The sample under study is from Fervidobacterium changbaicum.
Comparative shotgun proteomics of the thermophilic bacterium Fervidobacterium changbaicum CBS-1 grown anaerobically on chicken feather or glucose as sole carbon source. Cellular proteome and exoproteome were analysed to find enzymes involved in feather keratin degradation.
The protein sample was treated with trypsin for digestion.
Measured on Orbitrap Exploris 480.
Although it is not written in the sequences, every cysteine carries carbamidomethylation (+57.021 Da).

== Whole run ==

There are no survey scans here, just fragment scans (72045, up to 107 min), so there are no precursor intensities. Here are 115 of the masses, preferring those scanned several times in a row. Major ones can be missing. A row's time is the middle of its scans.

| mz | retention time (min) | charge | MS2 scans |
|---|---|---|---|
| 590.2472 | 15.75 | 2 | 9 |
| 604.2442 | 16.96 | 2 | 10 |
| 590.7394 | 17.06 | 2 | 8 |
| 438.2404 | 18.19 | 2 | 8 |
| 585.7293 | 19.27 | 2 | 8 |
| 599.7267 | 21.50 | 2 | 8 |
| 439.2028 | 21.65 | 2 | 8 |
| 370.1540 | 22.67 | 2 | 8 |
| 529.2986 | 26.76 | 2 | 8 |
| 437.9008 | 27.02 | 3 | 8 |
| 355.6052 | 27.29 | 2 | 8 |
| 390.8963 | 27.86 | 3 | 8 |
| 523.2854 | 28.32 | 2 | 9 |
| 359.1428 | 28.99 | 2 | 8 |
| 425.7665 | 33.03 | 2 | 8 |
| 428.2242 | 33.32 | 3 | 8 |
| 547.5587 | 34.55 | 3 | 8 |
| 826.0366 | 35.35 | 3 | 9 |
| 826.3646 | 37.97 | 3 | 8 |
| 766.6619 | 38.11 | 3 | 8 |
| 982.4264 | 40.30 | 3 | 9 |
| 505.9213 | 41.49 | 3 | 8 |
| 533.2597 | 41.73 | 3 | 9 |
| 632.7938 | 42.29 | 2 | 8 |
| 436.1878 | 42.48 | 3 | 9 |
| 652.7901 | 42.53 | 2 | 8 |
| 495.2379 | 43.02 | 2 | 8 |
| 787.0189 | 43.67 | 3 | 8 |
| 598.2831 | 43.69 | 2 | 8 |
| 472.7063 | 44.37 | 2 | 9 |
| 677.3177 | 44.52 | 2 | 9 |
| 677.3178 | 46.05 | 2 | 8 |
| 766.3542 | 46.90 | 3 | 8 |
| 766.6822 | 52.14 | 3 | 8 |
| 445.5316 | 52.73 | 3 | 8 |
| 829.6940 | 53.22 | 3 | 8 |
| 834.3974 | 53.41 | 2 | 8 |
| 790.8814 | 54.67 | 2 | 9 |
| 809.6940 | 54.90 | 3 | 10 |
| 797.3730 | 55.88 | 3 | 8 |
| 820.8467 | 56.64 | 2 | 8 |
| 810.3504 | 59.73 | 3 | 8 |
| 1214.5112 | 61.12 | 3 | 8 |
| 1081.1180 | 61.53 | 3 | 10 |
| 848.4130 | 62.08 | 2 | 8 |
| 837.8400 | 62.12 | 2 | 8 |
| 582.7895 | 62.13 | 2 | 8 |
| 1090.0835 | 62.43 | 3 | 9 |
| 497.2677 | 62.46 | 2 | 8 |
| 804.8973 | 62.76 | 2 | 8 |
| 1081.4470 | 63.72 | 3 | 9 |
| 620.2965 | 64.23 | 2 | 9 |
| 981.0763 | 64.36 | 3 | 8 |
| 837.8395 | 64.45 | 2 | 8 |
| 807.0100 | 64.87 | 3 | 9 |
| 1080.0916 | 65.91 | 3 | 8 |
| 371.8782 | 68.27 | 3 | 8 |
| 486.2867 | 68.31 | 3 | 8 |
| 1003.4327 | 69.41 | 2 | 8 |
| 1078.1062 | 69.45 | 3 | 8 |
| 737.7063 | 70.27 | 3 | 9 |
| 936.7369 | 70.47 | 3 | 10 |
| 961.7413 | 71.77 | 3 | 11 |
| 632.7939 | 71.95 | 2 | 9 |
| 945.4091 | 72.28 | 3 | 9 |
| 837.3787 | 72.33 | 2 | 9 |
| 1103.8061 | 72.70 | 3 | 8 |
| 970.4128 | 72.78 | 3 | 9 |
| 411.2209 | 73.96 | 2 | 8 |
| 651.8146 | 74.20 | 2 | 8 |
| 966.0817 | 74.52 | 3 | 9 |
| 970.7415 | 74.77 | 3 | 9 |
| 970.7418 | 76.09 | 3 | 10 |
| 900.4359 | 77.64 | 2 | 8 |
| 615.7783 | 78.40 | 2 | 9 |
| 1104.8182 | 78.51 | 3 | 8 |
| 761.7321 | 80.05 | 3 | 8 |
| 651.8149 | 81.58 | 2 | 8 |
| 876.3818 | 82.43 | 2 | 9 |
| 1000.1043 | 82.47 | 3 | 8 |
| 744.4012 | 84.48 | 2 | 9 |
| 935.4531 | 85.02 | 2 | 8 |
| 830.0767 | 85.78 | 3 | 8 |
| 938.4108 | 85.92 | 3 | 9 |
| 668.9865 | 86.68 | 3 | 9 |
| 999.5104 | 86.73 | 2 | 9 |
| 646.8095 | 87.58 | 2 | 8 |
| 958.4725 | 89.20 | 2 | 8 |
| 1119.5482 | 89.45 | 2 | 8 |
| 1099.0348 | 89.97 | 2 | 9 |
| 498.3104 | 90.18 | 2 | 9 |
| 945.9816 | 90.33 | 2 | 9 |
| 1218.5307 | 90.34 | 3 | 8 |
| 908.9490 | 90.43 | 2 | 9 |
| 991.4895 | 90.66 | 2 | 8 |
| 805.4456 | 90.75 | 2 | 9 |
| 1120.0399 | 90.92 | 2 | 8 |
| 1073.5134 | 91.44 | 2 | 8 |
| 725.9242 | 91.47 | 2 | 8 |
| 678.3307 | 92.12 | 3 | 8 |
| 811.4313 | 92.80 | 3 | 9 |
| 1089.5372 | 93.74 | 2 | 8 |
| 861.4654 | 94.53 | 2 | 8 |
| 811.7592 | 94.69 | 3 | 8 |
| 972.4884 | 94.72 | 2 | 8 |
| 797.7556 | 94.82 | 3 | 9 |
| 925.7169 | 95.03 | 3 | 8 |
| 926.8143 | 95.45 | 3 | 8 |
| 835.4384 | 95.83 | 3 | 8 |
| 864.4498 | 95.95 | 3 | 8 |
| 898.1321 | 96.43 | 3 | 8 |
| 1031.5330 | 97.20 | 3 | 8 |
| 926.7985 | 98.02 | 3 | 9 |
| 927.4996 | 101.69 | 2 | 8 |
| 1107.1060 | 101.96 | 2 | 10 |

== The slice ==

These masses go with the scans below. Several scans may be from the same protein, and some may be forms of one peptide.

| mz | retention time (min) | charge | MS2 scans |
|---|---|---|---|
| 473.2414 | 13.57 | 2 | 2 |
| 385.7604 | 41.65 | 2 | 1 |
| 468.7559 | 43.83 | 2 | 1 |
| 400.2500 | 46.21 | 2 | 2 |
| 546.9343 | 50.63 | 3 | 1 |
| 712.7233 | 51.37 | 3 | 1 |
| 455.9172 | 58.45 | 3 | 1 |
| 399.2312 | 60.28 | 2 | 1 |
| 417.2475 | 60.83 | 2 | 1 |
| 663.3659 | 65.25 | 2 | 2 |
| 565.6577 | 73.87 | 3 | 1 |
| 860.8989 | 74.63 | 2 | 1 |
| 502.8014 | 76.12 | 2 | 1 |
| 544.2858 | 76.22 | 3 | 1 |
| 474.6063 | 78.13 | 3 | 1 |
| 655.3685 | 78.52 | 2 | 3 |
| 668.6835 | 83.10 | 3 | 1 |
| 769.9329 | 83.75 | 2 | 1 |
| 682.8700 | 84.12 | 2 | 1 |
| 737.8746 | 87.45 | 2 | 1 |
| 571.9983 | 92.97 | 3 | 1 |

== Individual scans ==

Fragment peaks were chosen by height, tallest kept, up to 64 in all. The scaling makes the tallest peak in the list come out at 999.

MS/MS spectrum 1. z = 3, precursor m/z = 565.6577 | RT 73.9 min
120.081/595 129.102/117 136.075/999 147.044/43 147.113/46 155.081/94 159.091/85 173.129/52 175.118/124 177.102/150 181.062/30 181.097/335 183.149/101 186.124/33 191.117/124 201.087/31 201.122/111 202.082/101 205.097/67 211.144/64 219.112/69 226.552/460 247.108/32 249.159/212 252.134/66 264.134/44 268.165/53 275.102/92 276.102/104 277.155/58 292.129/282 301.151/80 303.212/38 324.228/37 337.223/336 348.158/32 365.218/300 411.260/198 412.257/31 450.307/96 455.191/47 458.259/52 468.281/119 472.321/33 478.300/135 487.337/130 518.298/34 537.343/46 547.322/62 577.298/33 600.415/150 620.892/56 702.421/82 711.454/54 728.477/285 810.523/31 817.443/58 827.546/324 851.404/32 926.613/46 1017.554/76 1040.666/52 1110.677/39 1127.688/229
Match: YQYISNVVQLAIKR
Certainty: very high
From: Ferrous iron transport protein B (feoB, A0ABX5QQC4)
Explained peaks: 175.118 [y1], 303.212 [y2], 487.337 [y4], 600.415 [y5], 728.477 [y6], 827.546 [y7], 926.613 [y8], 1040.666 [y9], 1127.688 [y10], 620.892 [y11++], 702.421 [y12++], 292.129 [b2], 455.191 [b3], 711.454 [y6-NH3], 810.523 [y7-NH3], 1110.677 [y10-NH3], 275.102 [b2-NH3], 851.404 [b7-NH3], 264.134 [a2], 301.151 [internal SNV], 412.257 [internal VQLA], 136.075 [Imm-Y]

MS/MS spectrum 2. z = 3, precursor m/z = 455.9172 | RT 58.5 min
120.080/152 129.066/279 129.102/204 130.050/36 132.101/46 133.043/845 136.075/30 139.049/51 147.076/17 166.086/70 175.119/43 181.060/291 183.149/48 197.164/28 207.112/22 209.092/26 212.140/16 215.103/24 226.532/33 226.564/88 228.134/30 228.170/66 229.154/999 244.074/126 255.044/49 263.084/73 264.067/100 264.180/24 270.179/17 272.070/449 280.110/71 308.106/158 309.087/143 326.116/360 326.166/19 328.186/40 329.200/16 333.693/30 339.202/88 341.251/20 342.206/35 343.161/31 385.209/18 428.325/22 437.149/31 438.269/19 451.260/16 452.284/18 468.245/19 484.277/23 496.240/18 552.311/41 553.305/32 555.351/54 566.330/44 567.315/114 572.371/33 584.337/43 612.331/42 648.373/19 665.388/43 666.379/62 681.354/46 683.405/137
Match: IDKNTLETYLR
Certainty: low
Close rivals: IDKNLTETYLR (very low)
The order of two neighbouring residues is in doubt.
From: Ferrous iron transport protein B (feoB, A0ABX5QQC4), if the peptide is right
Explained peaks (top candidate): 175.119 [y1], 451.260 [y3], 552.311 [y4], 681.354 [y5], 339.202 [b3-H2O], 136.075 [Imm-Y]

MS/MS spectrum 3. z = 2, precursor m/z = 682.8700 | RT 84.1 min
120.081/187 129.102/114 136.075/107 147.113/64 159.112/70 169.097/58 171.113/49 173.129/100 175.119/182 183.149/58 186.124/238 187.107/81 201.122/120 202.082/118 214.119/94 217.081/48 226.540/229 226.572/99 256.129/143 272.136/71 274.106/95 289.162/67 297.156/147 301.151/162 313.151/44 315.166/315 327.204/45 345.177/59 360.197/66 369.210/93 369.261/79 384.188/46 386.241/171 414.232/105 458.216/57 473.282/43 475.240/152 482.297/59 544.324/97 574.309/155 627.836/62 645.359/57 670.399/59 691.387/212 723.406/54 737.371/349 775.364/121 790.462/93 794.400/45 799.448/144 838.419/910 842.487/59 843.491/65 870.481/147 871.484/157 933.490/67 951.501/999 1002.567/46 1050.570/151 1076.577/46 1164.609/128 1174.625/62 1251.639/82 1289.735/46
Match: LSNVLTYVWNR
Certainty: very high
From: Ferrous iron transport protein B (feoB, A0ABX5QQC4)
Explained peaks: 175.119 [y1], 289.162 [y2], 475.240 [y3], 574.309 [y4], 737.371 [y5], 838.419 [y6], 951.501 [y7], 1050.570 [y8], 1164.609 [y9], 1251.639 [y10], 201.122 [b2], 315.166 [b3], 414.232 [b4], 1076.577 [b9], 272.136 [y2-NH3], 458.216 [y3-NH3], 933.490 [y7-H2O], 297.156 [b3-H2O], 173.129 [a2], 386.241 [a4], 186.124 [internal NV-CO], 202.082 [internal SN], 214.119 [internal NV], 301.151 [internal SNV], 327.204 [internal NVL], 136.075 [Imm-Y]
Probable co-eluting peptide: RLVPGFEAPTNAVFALANR [z=3] - 360.197 [y3], 369.261 [b3], 473.282 [y4], 670.399 [b6], 691.387 [y6], 799.448 [b7], 870.481 [b8]

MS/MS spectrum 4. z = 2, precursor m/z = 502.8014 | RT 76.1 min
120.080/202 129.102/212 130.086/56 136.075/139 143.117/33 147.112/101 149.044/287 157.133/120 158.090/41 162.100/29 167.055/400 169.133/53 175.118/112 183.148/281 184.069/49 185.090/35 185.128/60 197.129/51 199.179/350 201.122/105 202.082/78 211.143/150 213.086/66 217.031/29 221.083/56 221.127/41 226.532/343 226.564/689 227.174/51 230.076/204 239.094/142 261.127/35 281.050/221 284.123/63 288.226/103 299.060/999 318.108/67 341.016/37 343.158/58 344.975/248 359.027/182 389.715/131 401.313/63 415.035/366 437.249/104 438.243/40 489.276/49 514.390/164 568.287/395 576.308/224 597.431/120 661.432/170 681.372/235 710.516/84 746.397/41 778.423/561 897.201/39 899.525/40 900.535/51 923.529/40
Match: IIPLMYVR
Certainty: high
From: ATP-dependent DNA helicase RecG (CBS1_03895, A0ABX5QR86)
Explained peaks: 175.118 [y1], 437.249 [y3], 568.287 [y4], 681.372 [y5], 778.423 [y6], 389.715 [y6++], 227.174 [b2], 158.090 [y1-NH3], 199.179 [a2], 136.075 [Imm-Y]

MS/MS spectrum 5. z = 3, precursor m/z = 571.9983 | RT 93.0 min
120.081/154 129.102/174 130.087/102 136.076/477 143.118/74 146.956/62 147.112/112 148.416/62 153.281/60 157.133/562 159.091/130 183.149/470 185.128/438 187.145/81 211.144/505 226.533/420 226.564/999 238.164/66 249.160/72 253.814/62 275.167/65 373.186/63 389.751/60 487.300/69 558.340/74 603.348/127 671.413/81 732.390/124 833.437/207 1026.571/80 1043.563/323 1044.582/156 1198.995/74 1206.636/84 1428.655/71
Match: AILPIYPLTENLTQK
Certainty: very high
From: ATP-dependent DNA helicase RecG (CBS1_03895, A0ABX5QR86)
Explained peaks: 147.112 [y1], 275.167 [y2], 603.348 [y5], 732.390 [y6], 833.437 [y7], 1043.563 [y9], 1206.636 [y10], 185.128 [b2], 671.413 [b6], 129.102 [y1-H2O], 130.087 [y1-NH3], 157.133 [a2], 183.149 [internal LP-CO], 211.144 [internal LP], 136.076 [Imm-Y]

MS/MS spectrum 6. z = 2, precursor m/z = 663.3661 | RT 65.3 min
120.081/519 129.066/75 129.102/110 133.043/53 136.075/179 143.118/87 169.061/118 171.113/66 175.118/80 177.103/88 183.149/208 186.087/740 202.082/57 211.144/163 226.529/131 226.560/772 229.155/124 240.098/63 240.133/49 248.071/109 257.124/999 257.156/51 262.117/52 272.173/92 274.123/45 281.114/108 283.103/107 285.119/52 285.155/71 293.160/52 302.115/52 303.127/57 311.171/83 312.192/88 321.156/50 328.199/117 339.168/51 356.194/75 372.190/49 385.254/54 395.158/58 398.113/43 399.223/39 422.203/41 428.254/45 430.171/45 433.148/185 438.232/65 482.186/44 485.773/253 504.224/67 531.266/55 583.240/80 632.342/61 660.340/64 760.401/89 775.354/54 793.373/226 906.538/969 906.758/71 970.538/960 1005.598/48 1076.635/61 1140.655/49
Match: GQAVPLVM[Oxidation]ELPR
Certainty: very high
From: Ferrous iron transport protein B (feoB, A0ABX5QQC4)
Explained peaks: 175.118 [y1], 272.173 [y2], 385.254 [y3], 760.401 [y6], 970.538 [y8], 485.773 [y8++], 186.087 [b2], 257.124 [b3], 356.194 [b4], 372.190 [y6-NH3++], 906.538 [y8-CH4SO], 169.061 [b2-NH3], 240.098 [b3-NH3], 339.168 [b4-NH3], 328.199 [a4]

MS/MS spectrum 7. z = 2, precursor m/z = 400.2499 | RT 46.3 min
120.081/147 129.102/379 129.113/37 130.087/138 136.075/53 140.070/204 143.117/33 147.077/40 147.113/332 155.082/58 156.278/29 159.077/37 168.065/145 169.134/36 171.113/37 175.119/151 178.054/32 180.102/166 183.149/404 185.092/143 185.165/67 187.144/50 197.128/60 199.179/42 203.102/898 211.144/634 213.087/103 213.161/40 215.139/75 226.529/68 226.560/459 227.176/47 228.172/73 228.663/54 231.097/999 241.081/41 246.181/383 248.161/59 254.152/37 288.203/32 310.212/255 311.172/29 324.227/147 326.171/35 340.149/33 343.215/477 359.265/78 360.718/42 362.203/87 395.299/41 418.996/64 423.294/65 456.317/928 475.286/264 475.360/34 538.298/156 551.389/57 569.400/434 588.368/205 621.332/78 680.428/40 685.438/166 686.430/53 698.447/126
Match: TEIPLVK
Certainty: very high
From: Ferrous iron transport protein B (feoB, A0ABX5QQC4)
Explained peaks: 147.113 [y1], 246.181 [y2], 359.265 [y3], 456.317 [y4], 228.663 [y4++], 569.400 [y5], 698.447 [y6], 231.097 [b2], 129.102 [y1-H2O], 130.087 [y1-NH3], 228.172 [y2-H2O], 680.428 [y6-H2O], 213.087 [b2-H2O], 326.171 [b3-H2O], 203.102 [a2], 183.149 [internal IP-CO], 185.165 [internal LV-CO], 211.144 [internal IP], 213.161 [internal LV], 310.212 [internal PLV], 324.227 [internal IPL], 423.294 [internal IPLV]

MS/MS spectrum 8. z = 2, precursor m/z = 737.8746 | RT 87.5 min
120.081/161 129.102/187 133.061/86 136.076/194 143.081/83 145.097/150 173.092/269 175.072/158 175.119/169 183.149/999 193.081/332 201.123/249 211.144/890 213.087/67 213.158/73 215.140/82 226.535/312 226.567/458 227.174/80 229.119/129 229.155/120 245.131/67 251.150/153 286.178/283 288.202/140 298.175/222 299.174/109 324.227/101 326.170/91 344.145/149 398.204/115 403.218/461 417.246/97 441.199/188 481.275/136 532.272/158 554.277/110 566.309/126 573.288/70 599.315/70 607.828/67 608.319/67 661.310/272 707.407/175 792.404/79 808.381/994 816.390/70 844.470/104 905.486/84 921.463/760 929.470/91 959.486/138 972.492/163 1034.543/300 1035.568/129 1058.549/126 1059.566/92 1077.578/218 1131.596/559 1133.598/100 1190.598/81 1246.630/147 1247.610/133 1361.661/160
Match: IDDPLLFEDEIR
Certainty: very high
From: ATP-dependent DNA helicase RecG (CBS1_03895, A0ABX5QR86)
Explained peaks: 175.119 [y1], 288.202 [y2], 417.246 [y3], 532.272 [y4], 661.310 [y5], 808.381 [y6], 921.463 [y7], 1034.543 [y8], 1131.596 [y9], 566.309 [y9++], 1246.630 [y10], 1361.661 [y11], 229.119 [b2], 344.145 [b3], 441.199 [b4], 554.277 [b5], 201.123 [a2], 324.227 [internal PLL], 326.170 [internal DPL], 120.081 [Imm-F]

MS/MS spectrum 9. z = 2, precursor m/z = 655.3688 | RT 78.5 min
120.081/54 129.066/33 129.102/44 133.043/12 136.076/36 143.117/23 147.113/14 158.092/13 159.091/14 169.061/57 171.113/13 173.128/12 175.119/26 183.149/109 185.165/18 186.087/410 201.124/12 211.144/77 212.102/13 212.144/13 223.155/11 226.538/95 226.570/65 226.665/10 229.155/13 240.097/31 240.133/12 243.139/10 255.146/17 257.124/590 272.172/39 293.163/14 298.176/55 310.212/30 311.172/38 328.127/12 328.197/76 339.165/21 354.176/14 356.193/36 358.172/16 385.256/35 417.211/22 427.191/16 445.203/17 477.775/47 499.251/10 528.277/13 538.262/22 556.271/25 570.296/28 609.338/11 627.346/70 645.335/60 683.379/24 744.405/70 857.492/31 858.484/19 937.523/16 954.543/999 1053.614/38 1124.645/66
Against scan 6, this peptide measures about 15.99 Da lighter. Recurring here: scan 6's b2, b3, b4, y1, y2 and y3. Shifted by that mass, divided by the ion's charge: that scan's y6 to 744.405, y8 to 954.543, y8++ to 477.775.
Match: GQAVPLVMELPR
Certainty: very high
From: Ferrous iron transport protein B (feoB, A0ABX5QQC4)
Explained peaks: 175.119 [y1], 272.172 [y2], 385.256 [y3], 645.335 [y5], 744.405 [y6], 857.492 [y7], 954.543 [y8], 477.775 [y8++], 1053.614 [y9], 1124.645 [y10], 186.087 [b2], 257.124 [b3], 356.193 [b4], 255.146 [y2-NH3], 937.523 [y8-NH3], 169.061 [b2-NH3], 240.097 [b3-NH3], 339.165 [b4-NH3], 158.092 [a2], 328.197 [a4], 143.117 [internal AV-CO], 171.113 [internal AV], 183.149 [internal PL-CO], 211.144 [internal PL], 310.212 [internal VPL], 570.296 [internal PLVME], 683.379 [internal PLVMEL]

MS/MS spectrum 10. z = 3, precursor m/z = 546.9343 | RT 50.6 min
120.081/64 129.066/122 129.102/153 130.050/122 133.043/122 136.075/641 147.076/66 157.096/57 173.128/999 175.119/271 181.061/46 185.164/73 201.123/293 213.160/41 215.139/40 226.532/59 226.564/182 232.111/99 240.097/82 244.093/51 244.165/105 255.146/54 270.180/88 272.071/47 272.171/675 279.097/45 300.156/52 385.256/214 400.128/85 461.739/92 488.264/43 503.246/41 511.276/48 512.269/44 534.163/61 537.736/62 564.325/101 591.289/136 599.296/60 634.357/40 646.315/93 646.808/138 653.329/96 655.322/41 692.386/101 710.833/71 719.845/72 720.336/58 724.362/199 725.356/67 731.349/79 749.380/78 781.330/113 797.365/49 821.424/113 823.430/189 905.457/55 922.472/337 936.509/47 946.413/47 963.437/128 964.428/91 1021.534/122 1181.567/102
Match: SLEQCVTEQFNKR
Certainty: very high
From: Ferrous iron transport protein B (feoB, A0ABX5QQC4)
Explained peaks: 175.119 [y1], 564.325 [y4], 692.386 [y5], 821.424 [y6], 922.472 [y7], 461.739 [y7++], 1021.534 [y8], 511.276 [y8++], 1181.567 [y9], 591.289 [y9++], 655.322 [y10++], 719.845 [y11++], 201.123 [b2], 646.315 [y10-H2O++], 646.808 [y10-NH3++], 710.833 [y11-H2O++], 173.128 [a2], 120.081 [Imm-F], 133.043 [Imm-C(cam)]

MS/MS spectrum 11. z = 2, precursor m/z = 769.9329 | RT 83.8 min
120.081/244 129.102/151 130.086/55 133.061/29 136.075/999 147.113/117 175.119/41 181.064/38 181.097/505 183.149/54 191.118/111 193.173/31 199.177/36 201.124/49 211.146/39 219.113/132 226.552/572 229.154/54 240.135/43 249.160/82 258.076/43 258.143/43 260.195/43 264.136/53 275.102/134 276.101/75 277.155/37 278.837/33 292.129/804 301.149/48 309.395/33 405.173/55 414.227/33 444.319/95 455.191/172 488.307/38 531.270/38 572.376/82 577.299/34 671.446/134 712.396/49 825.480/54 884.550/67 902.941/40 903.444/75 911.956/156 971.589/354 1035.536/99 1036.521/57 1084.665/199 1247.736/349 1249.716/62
Relative to scan 1, the neutral mass is about 156.10 Da lighter. Shared peaks include scan 1's b2 and b3. Shifted by that mass: that scan's y2 to 147.113 (y1 here), y5 to 444.319 (y4 here), y6 to 572.376 (y5 here), y7 to 671.446 (y6 here), y9 to 884.550 (y8 here).
Match: YQYISNVVQLAIK
Certainty: very high
From: Ferrous iron transport protein B (feoB, A0ABX5QQC4)
Explained peaks: 147.113 [y1], 260.195 [y2], 444.319 [y4], 572.376 [y5], 671.446 [y6], 884.550 [y8], 971.589 [y9], 1084.665 [y10], 1247.736 [y11], 292.129 [b2], 455.191 [b3], 129.102 [y1-H2O], 130.086 [y1-NH3], 275.102 [b2-NH3], 264.136 [a2], 201.124 [internal IS], 249.160 [internal YI-CO], 277.155 [internal YI], 301.149 [internal SNV], 136.075 [Imm-Y]

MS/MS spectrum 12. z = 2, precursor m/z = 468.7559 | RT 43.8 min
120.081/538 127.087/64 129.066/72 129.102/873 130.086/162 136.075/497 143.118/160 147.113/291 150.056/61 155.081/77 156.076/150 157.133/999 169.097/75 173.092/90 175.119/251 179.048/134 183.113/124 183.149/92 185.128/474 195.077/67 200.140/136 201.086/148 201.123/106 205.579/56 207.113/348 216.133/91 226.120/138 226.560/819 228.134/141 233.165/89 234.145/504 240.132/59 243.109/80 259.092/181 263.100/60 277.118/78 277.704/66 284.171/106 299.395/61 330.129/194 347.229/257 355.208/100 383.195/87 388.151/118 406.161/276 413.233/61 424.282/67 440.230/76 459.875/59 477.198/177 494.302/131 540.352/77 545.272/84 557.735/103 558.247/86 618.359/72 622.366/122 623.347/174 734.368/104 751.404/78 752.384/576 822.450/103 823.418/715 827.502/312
Match: LAEEFISK
Certainty: very high
From: ATP-dependent DNA helicase RecG (CBS1_03895, A0ABX5QR86)
Explained peaks: 147.113 [y1], 234.145 [y2], 347.229 [y3], 494.302 [y4], 623.347 [y5], 752.384 [y6], 823.418 [y7], 185.128 [b2], 129.102 [y1-H2O], 130.086 [y1-NH3], 216.133 [y2-H2O], 734.368 [y6-H2O], 157.133 [a2], 330.129 [internal AEE], 388.151 [internal EEF-H2O], 406.161 [internal EEF], 477.198 [internal AEEF], 120.081 [Imm-F]
Probable co-eluting peptide: IKNILAEGPLAHK [z=3] - 284.171 [y2], 355.208 [y3], 622.366 [y6], 751.404 [y7], 822.450 [y8]

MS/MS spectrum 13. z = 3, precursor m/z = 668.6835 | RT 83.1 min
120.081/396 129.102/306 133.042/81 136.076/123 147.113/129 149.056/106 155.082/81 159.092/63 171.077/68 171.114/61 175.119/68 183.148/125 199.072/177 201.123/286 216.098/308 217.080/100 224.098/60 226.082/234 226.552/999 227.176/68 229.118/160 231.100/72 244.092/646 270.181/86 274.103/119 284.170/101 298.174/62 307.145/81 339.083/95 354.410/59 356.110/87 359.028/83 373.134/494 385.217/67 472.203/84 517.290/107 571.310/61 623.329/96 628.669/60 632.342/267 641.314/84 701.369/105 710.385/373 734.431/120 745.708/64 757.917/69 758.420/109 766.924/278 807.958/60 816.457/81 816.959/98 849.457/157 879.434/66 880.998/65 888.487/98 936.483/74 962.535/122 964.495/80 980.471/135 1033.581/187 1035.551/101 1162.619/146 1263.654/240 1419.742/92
Match: NEEVLGVTEALDHVLTHK
Certainty: very high
From: Ferrous iron transport protein B (feoB, A0ABX5QQC4)
Explained peaks: 147.113 [y1], 284.170 [y2], 385.217 [y3], 734.431 [y6], 849.457 [y7], 962.535 [y8], 1033.581 [y9], 517.290 [y9++], 1162.619 [y10], 1263.654 [y11], 632.342 [y11++], 1419.742 [y13], 710.385 [y13++], 766.924 [y14++], 816.457 [y15++], 880.998 [y16++], 244.092 [b2], 373.134 [b3], 472.203 [b4], 129.102 [y1-H2O], 623.329 [y11-H2O++], 701.369 [y13-H2O++], 757.917 [y14-H2O++], 758.420 [y14-NH3++], 807.958 [y15-NH3++], 936.483 [y17-H2O++], 226.082 [b2-H2O], 356.110 [b3-NH3], 216.098 [a2], 171.114 [internal LG], 201.123 [internal VT], 229.118 [internal EV], 270.181 [internal VLG], 816.959 [y15++ isotope]

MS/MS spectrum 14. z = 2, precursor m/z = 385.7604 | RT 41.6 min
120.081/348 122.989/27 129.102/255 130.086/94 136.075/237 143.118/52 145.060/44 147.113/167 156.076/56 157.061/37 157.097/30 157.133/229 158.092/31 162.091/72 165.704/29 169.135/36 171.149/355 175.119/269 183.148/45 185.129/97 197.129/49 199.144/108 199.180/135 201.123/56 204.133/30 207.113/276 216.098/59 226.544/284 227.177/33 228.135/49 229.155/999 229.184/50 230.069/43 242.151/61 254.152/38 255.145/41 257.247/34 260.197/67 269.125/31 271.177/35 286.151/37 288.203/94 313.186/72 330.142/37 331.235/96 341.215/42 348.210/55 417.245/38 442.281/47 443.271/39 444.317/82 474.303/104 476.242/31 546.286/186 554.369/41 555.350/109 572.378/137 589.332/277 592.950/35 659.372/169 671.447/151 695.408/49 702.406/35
Against scan 11, the neutral mass is about 768.35 Da lighter. Recurring here: scan 11's y1, y2, y4, y5 and y6.
Match: VVQLAIK
Certainty: very high
From: Ferrous iron transport protein B (feoB, A0ABX5QQC4)
Explained peaks: 147.113 [y1], 260.197 [y2], 331.235 [y3], 444.317 [y4], 572.378 [y5], 671.447 [y6], 199.144 [b2], 129.102 [y1-H2O], 130.086 [y1-NH3], 555.350 [y5-NH3], 171.149 [a2]

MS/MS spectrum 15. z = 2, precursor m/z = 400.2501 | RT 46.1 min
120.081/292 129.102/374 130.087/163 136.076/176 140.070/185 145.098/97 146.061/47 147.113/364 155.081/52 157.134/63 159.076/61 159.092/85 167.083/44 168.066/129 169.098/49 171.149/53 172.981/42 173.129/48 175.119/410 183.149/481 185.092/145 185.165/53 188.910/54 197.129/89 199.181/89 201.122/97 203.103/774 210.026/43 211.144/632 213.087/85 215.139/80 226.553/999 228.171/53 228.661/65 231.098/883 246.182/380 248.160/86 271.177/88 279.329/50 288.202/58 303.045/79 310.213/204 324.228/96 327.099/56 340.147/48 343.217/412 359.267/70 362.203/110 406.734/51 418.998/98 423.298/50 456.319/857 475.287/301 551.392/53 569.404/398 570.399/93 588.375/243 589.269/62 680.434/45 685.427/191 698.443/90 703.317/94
The same precursor as scan 7 and at about the same time. The peaks in common include scan 7's b2, y1, y2, y3, y4, y4++, y5 and y6.
Match: TEIPLVK
Certainty: very high
From: Ferrous iron transport protein B (feoB, A0ABX5QQC4)
Explained peaks: 147.113 [y1], 246.182 [y2], 359.267 [y3], 456.319 [y4], 228.661 [y4++], 569.404 [y5], 698.443 [y6], 231.098 [b2], 129.102 [y1-H2O], 130.087 [y1-NH3], 228.171 [y2-H2O], 680.434 [y6-H2O], 213.087 [b2-H2O], 203.103 [a2], 310.213 [internal PLV], 324.228 [internal IPL], 423.298 [internal IPLV]

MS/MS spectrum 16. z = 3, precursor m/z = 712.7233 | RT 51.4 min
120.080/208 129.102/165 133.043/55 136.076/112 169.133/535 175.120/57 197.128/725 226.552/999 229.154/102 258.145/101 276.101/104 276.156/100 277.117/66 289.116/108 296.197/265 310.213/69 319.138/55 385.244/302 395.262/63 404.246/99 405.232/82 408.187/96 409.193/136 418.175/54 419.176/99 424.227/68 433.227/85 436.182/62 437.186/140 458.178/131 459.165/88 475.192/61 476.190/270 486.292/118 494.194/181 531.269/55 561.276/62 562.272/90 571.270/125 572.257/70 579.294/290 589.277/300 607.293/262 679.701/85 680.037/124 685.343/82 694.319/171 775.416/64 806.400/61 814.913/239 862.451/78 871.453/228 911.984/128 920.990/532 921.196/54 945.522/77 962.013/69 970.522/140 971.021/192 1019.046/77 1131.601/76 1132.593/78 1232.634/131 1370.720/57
Match: VPVVLTSAHTGEGIEELKEK
Certainty: very high
From: Ferrous iron transport protein B (feoB, A0ABX5QQC4)
Explained peaks: 276.156 [y2], 404.246 [y3], 775.416 [y6], 945.522 [y8], 1131.601 [y10], 1232.634 [y11], 685.343 [y12++], 814.913 [y15++], 871.453 [y16++], 920.990 [y17++], 970.522 [y18++], 1019.046 [y19++], 679.701 [y19+++], 197.128 [b2], 296.197 [b3], 395.262 [b4], 129.102 [y1-H2O], 258.145 [y2-H2O], 806.400 [y15-NH3++], 862.451 [y16-H2O++], 911.984 [y17-H2O++], 962.013 [y18-NH3++], 169.133 [a2], 680.037 [y19+++ isotope], 971.021 [y18++ isotope]

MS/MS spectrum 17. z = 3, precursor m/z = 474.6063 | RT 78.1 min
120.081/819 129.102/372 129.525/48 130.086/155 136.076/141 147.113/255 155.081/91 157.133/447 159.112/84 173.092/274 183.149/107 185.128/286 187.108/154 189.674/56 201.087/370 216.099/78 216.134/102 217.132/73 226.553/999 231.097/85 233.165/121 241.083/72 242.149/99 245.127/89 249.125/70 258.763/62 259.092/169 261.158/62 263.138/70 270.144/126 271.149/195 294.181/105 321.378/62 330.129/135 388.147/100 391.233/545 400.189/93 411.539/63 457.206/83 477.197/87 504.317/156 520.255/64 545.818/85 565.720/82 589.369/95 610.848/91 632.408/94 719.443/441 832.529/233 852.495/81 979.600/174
Against scan 12, the neutral mass is about 485.30 Da heavier. Recurring here: that scan's b2 and y1. Moved by the same mass: scan 12's y2 to 719.443 (y6 here), y3 to 832.529 (y7 here), y4 to 979.600 (y8 here).
Match: LAEEFISKLPFK
Certainty: very high
From: ATP-dependent DNA helicase RecG (CBS1_03895, A0ABX5QR86)
Explained peaks: 147.113 [y1], 294.181 [y2], 391.233 [y3], 504.317 [y4], 632.408 [y5], 719.443 [y6], 832.529 [y7], 979.600 [y8], 185.128 [b2], 129.102 [y1-H2O], 130.086 [y1-NH3], 545.818 [y9-H2O++], 157.133 [a2], 173.092 [internal AE-CO], 201.087 [internal AE], 216.134 [internal SK], 217.132 [internal PF-CO], 231.097 [internal EE-CO], 233.165 [internal FI-CO], 241.083 [internal EE-H2O], 245.127 [internal PF], 259.092 [internal EE], 261.158 [internal FI], 330.129 [internal AEE], 477.197 [internal AEEF], 120.081 [Imm-F]

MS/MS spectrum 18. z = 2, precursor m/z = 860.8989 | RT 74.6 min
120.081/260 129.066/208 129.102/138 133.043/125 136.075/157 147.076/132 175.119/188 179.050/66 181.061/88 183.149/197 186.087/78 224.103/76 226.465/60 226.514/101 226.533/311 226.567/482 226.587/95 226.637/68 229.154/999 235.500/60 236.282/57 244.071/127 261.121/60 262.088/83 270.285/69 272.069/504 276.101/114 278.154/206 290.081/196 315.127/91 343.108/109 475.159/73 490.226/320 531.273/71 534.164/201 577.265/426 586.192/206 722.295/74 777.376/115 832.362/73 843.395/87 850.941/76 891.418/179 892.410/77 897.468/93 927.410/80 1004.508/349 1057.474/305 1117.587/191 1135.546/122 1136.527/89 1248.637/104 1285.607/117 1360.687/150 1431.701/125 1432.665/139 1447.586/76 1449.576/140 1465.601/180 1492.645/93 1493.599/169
Match: ECANEILNSISPDMK
Certainty: very high
From: Ferrous iron transport protein B (feoB, A0ABX5QQC4)
Explained peaks: 278.154 [y2], 490.226 [y4], 577.265 [y5], 777.376 [y7], 891.418 [y8], 1004.508 [y9], 1117.587 [y10], 1360.687 [y12], 1431.701 [y13], 290.081 [b2], 475.159 [b4], 129.102 [y1-H2O], 272.069 [b2-H2O], 343.108 [b3-H2O], 586.192 [b5-H2O], 262.088 [a2], 315.127 [internal ANE], 133.043 [Imm-C(cam)]

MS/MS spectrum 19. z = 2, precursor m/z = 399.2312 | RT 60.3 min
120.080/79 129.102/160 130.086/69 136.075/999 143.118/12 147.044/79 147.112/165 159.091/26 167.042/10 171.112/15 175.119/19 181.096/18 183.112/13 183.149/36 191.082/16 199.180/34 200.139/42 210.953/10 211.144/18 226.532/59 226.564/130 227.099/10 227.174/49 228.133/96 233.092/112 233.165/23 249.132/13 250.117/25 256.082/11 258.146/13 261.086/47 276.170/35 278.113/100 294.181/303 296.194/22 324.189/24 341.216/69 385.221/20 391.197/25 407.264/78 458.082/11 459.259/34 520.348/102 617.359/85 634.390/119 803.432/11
Match: AGVYLFK
Certainty: low
From: UvrABC system protein C (uvrC, A0ABX5QU88), if the peptide is right
Explained peaks: 147.112 [y1], 294.181 [y2], 407.264 [y3], 228.133 [b3], 391.197 [b4], 129.102 [y1-H2O], 130.086 [y1-NH3], 276.170 [y2-H2O], 200.139 [a3], 120.080 [Imm-F], 136.075 [Imm-Y]

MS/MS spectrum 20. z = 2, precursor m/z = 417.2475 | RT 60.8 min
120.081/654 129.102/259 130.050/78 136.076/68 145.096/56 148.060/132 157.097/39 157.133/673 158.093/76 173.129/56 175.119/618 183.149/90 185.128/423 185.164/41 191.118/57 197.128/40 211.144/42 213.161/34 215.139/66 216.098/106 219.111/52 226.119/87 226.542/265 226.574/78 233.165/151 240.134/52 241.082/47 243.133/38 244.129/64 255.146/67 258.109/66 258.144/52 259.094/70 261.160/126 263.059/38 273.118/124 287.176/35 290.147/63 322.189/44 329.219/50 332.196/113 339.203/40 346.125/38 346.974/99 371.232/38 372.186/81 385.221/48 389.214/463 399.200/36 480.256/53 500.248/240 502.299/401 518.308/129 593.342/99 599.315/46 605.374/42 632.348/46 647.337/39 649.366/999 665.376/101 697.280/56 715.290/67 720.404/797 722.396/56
Match: IAFLVDR
Certainty: very high
From: Ferrous iron transport protein B (feoB, A0ABX5QQC4)
Explained peaks: 175.119 [y1], 290.147 [y2], 389.214 [y3], 502.299 [y4], 649.366 [y5], 720.404 [y6], 185.128 [b2], 332.196 [b3], 158.093 [y1-NH3], 273.118 [y2-NH3], 372.186 [y3-NH3], 157.133 [a2], 185.164 [internal LV-CO], 191.118 [internal AF-CO], 213.161 [internal LV], 219.111 [internal AF], 233.165 [internal FL-CO], 261.160 [internal FL], 120.081 [Imm-F]

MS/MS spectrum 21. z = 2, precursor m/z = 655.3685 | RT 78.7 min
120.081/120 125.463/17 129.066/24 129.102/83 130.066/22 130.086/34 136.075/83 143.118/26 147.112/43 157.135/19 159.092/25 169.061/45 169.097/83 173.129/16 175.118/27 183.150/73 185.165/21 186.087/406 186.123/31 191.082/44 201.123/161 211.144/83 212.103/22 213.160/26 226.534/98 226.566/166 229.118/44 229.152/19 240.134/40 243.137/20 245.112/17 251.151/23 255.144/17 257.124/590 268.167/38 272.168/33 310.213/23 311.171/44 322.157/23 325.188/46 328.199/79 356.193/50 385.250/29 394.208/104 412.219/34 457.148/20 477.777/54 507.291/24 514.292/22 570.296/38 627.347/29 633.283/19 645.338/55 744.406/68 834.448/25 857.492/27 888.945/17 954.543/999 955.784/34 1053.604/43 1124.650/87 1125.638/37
Same precursor as scan 9 and at about the same time. Shared peaks include scan 9's y2, y5, y6, y7, y8, y8++, y9 and y10.
Match: GQAVPLVMELPR
Certainty: very high
From: Ferrous iron transport protein B (feoB, A0ABX5QQC4)
Explained peaks: 175.118 [y1], 272.168 [y2], 514.292 [y4], 645.338 [y5], 744.406 [y6], 857.492 [y7], 954.543 [y8], 477.777 [y8++], 1053.604 [y9], 1124.650 [y10], 186.087 [b2], 257.124 [b3], 356.193 [b4], 255.144 [y2-NH3], 169.061 [b2-NH3], 328.199 [a4], 183.150 [internal PL-CO], 185.165 [internal LV-CO], 211.144 [internal PL], 213.160 [internal LV], 268.167 [internal AVP], 310.213 [internal VPL], 570.296 [internal PLVME]

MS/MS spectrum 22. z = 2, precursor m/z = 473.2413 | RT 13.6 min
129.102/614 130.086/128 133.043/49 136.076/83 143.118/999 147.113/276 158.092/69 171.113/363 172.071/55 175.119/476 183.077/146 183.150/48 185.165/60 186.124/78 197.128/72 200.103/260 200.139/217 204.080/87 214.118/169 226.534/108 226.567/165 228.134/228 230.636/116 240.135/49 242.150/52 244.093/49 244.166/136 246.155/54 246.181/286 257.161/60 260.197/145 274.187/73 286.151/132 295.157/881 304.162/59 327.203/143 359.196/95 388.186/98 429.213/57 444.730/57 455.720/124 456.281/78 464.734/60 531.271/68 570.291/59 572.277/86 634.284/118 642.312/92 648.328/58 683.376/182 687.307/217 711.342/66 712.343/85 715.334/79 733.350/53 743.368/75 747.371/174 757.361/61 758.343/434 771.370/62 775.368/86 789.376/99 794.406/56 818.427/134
Match: GLADERER
Certainty: very high
From: Ferrous iron transport protein B (feoB, A0ABX5QQC4)
Explained peaks: 175.119 [y1], 304.162 [y2], 295.157 [y4++], 775.368 [y6], 388.186 [y6++], 444.730 [y7++], 171.113 [b2], 242.150 [b3], 771.370 [b7], 158.092 [y1-NH3], 286.151 [y2-H2O], 572.277 [y4-NH3], 687.307 [y5-NH3], 757.361 [y6-H2O], 758.343 [y6-NH3], 143.118 [a2], 743.368 [a7]

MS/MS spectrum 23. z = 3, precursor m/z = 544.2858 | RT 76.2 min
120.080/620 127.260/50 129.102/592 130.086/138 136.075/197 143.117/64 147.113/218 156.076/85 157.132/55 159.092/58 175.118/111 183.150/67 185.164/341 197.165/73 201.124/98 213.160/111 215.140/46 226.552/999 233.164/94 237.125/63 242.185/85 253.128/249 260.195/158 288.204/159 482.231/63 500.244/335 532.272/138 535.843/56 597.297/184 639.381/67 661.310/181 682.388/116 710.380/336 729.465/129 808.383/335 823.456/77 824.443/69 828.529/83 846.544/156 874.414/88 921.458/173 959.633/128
Relative to scan 8, the neutral mass is about 156.10 Da heavier. Recurring here: scan 8's y1, y2, y4, y5, y6 and y7. Moved by the same mass: scan 8's b3 to 500.244 (b4 here), b4 to 597.297 (b5 here), b5 to 710.380 (b6 here).
Match: RIDDPLLFEDEIR
Certainty: very high
From: ATP-dependent DNA helicase RecG (CBS1_03895, A0ABX5QR86)
Explained peaks: 175.118 [y1], 288.204 [y2], 532.272 [y4], 661.310 [y5], 808.383 [y6], 921.458 [y7], 500.244 [b4], 597.297 [b5], 710.380 [b6], 823.456 [b7], 482.231 [b4-H2O], 682.388 [a6], 120.080 [Imm-F]

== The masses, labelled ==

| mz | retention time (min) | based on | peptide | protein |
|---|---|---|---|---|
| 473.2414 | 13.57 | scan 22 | GLADERER | feoB |
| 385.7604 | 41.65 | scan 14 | VVQLAIK | feoB |
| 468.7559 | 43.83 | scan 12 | LAEEFISK | ATP-dependent DNA helicase RecG (A0ABX5QR86) |
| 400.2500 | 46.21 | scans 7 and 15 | TEIPLVK | feoB |
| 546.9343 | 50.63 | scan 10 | SLEQCVTEQFNKR | feoB |
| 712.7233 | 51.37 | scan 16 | VPVVLTSAHTGEGIEELKEK | feoB |
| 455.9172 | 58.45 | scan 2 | IDKNTLETYLR (only a guess) | feoB, if the peptide is right |
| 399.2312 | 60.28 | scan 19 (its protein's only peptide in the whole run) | AGVYLFK (only a guess) | uvrC, if the peptide is right (rests on one peptide) |
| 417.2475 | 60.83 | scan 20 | IAFLVDR | feoB |
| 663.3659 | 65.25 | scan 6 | GQAVPLVM[Oxidation]ELPR | feoB |
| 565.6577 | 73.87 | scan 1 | YQYISNVVQLAIKR | feoB |
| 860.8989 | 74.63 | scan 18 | ECANEILNSISPDMK | feoB |
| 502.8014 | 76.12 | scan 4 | IIPLMYVR | ATP-dependent DNA helicase RecG (A0ABX5QR86) |
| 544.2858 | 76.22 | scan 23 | RIDDPLLFEDEIR | ATP-dependent DNA helicase RecG (A0ABX5QR86) |
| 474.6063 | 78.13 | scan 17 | LAEEFISKLPFK | ATP-dependent DNA helicase RecG (A0ABX5QR86) |
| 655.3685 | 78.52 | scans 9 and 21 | GQAVPLVMELPR | feoB |
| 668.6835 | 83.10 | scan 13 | NEEVLGVTEALDHVLTHK | feoB |
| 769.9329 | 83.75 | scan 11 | YQYISNVVQLAIK | feoB |
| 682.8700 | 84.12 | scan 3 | LSNVLTYVWNR | feoB |
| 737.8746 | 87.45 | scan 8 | IDDPLLFEDEIR | ATP-dependent DNA helicase RecG (A0ABX5QR86) |
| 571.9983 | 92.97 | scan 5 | AILPIYPLTENLTQK | ATP-dependent DNA helicase RecG (A0ABX5QR86) |

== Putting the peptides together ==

- Scans 1, 3, 6, 7, 9, 10, 11, 13, 14, 15, 16, 18, 20, 21 and 22: 12 peptides of Ferrous iron transport protein B (feoB, A0ABX5QQC4). These scans cover residues 138-157, 183-195, 215-268, 355-361, 392-399, 459-470 and 476-486 of its 633 residues. Scan 2 may belong here too.
- Scans 4, 5, 8, 12, 17 and 23: 6 peptides of ATP-dependent DNA helicase RecG (CBS1_03895, A0ABX5QR86). These scans cover residues 36-48, 146-153, 241-255 and 344-355 of its 778 residues.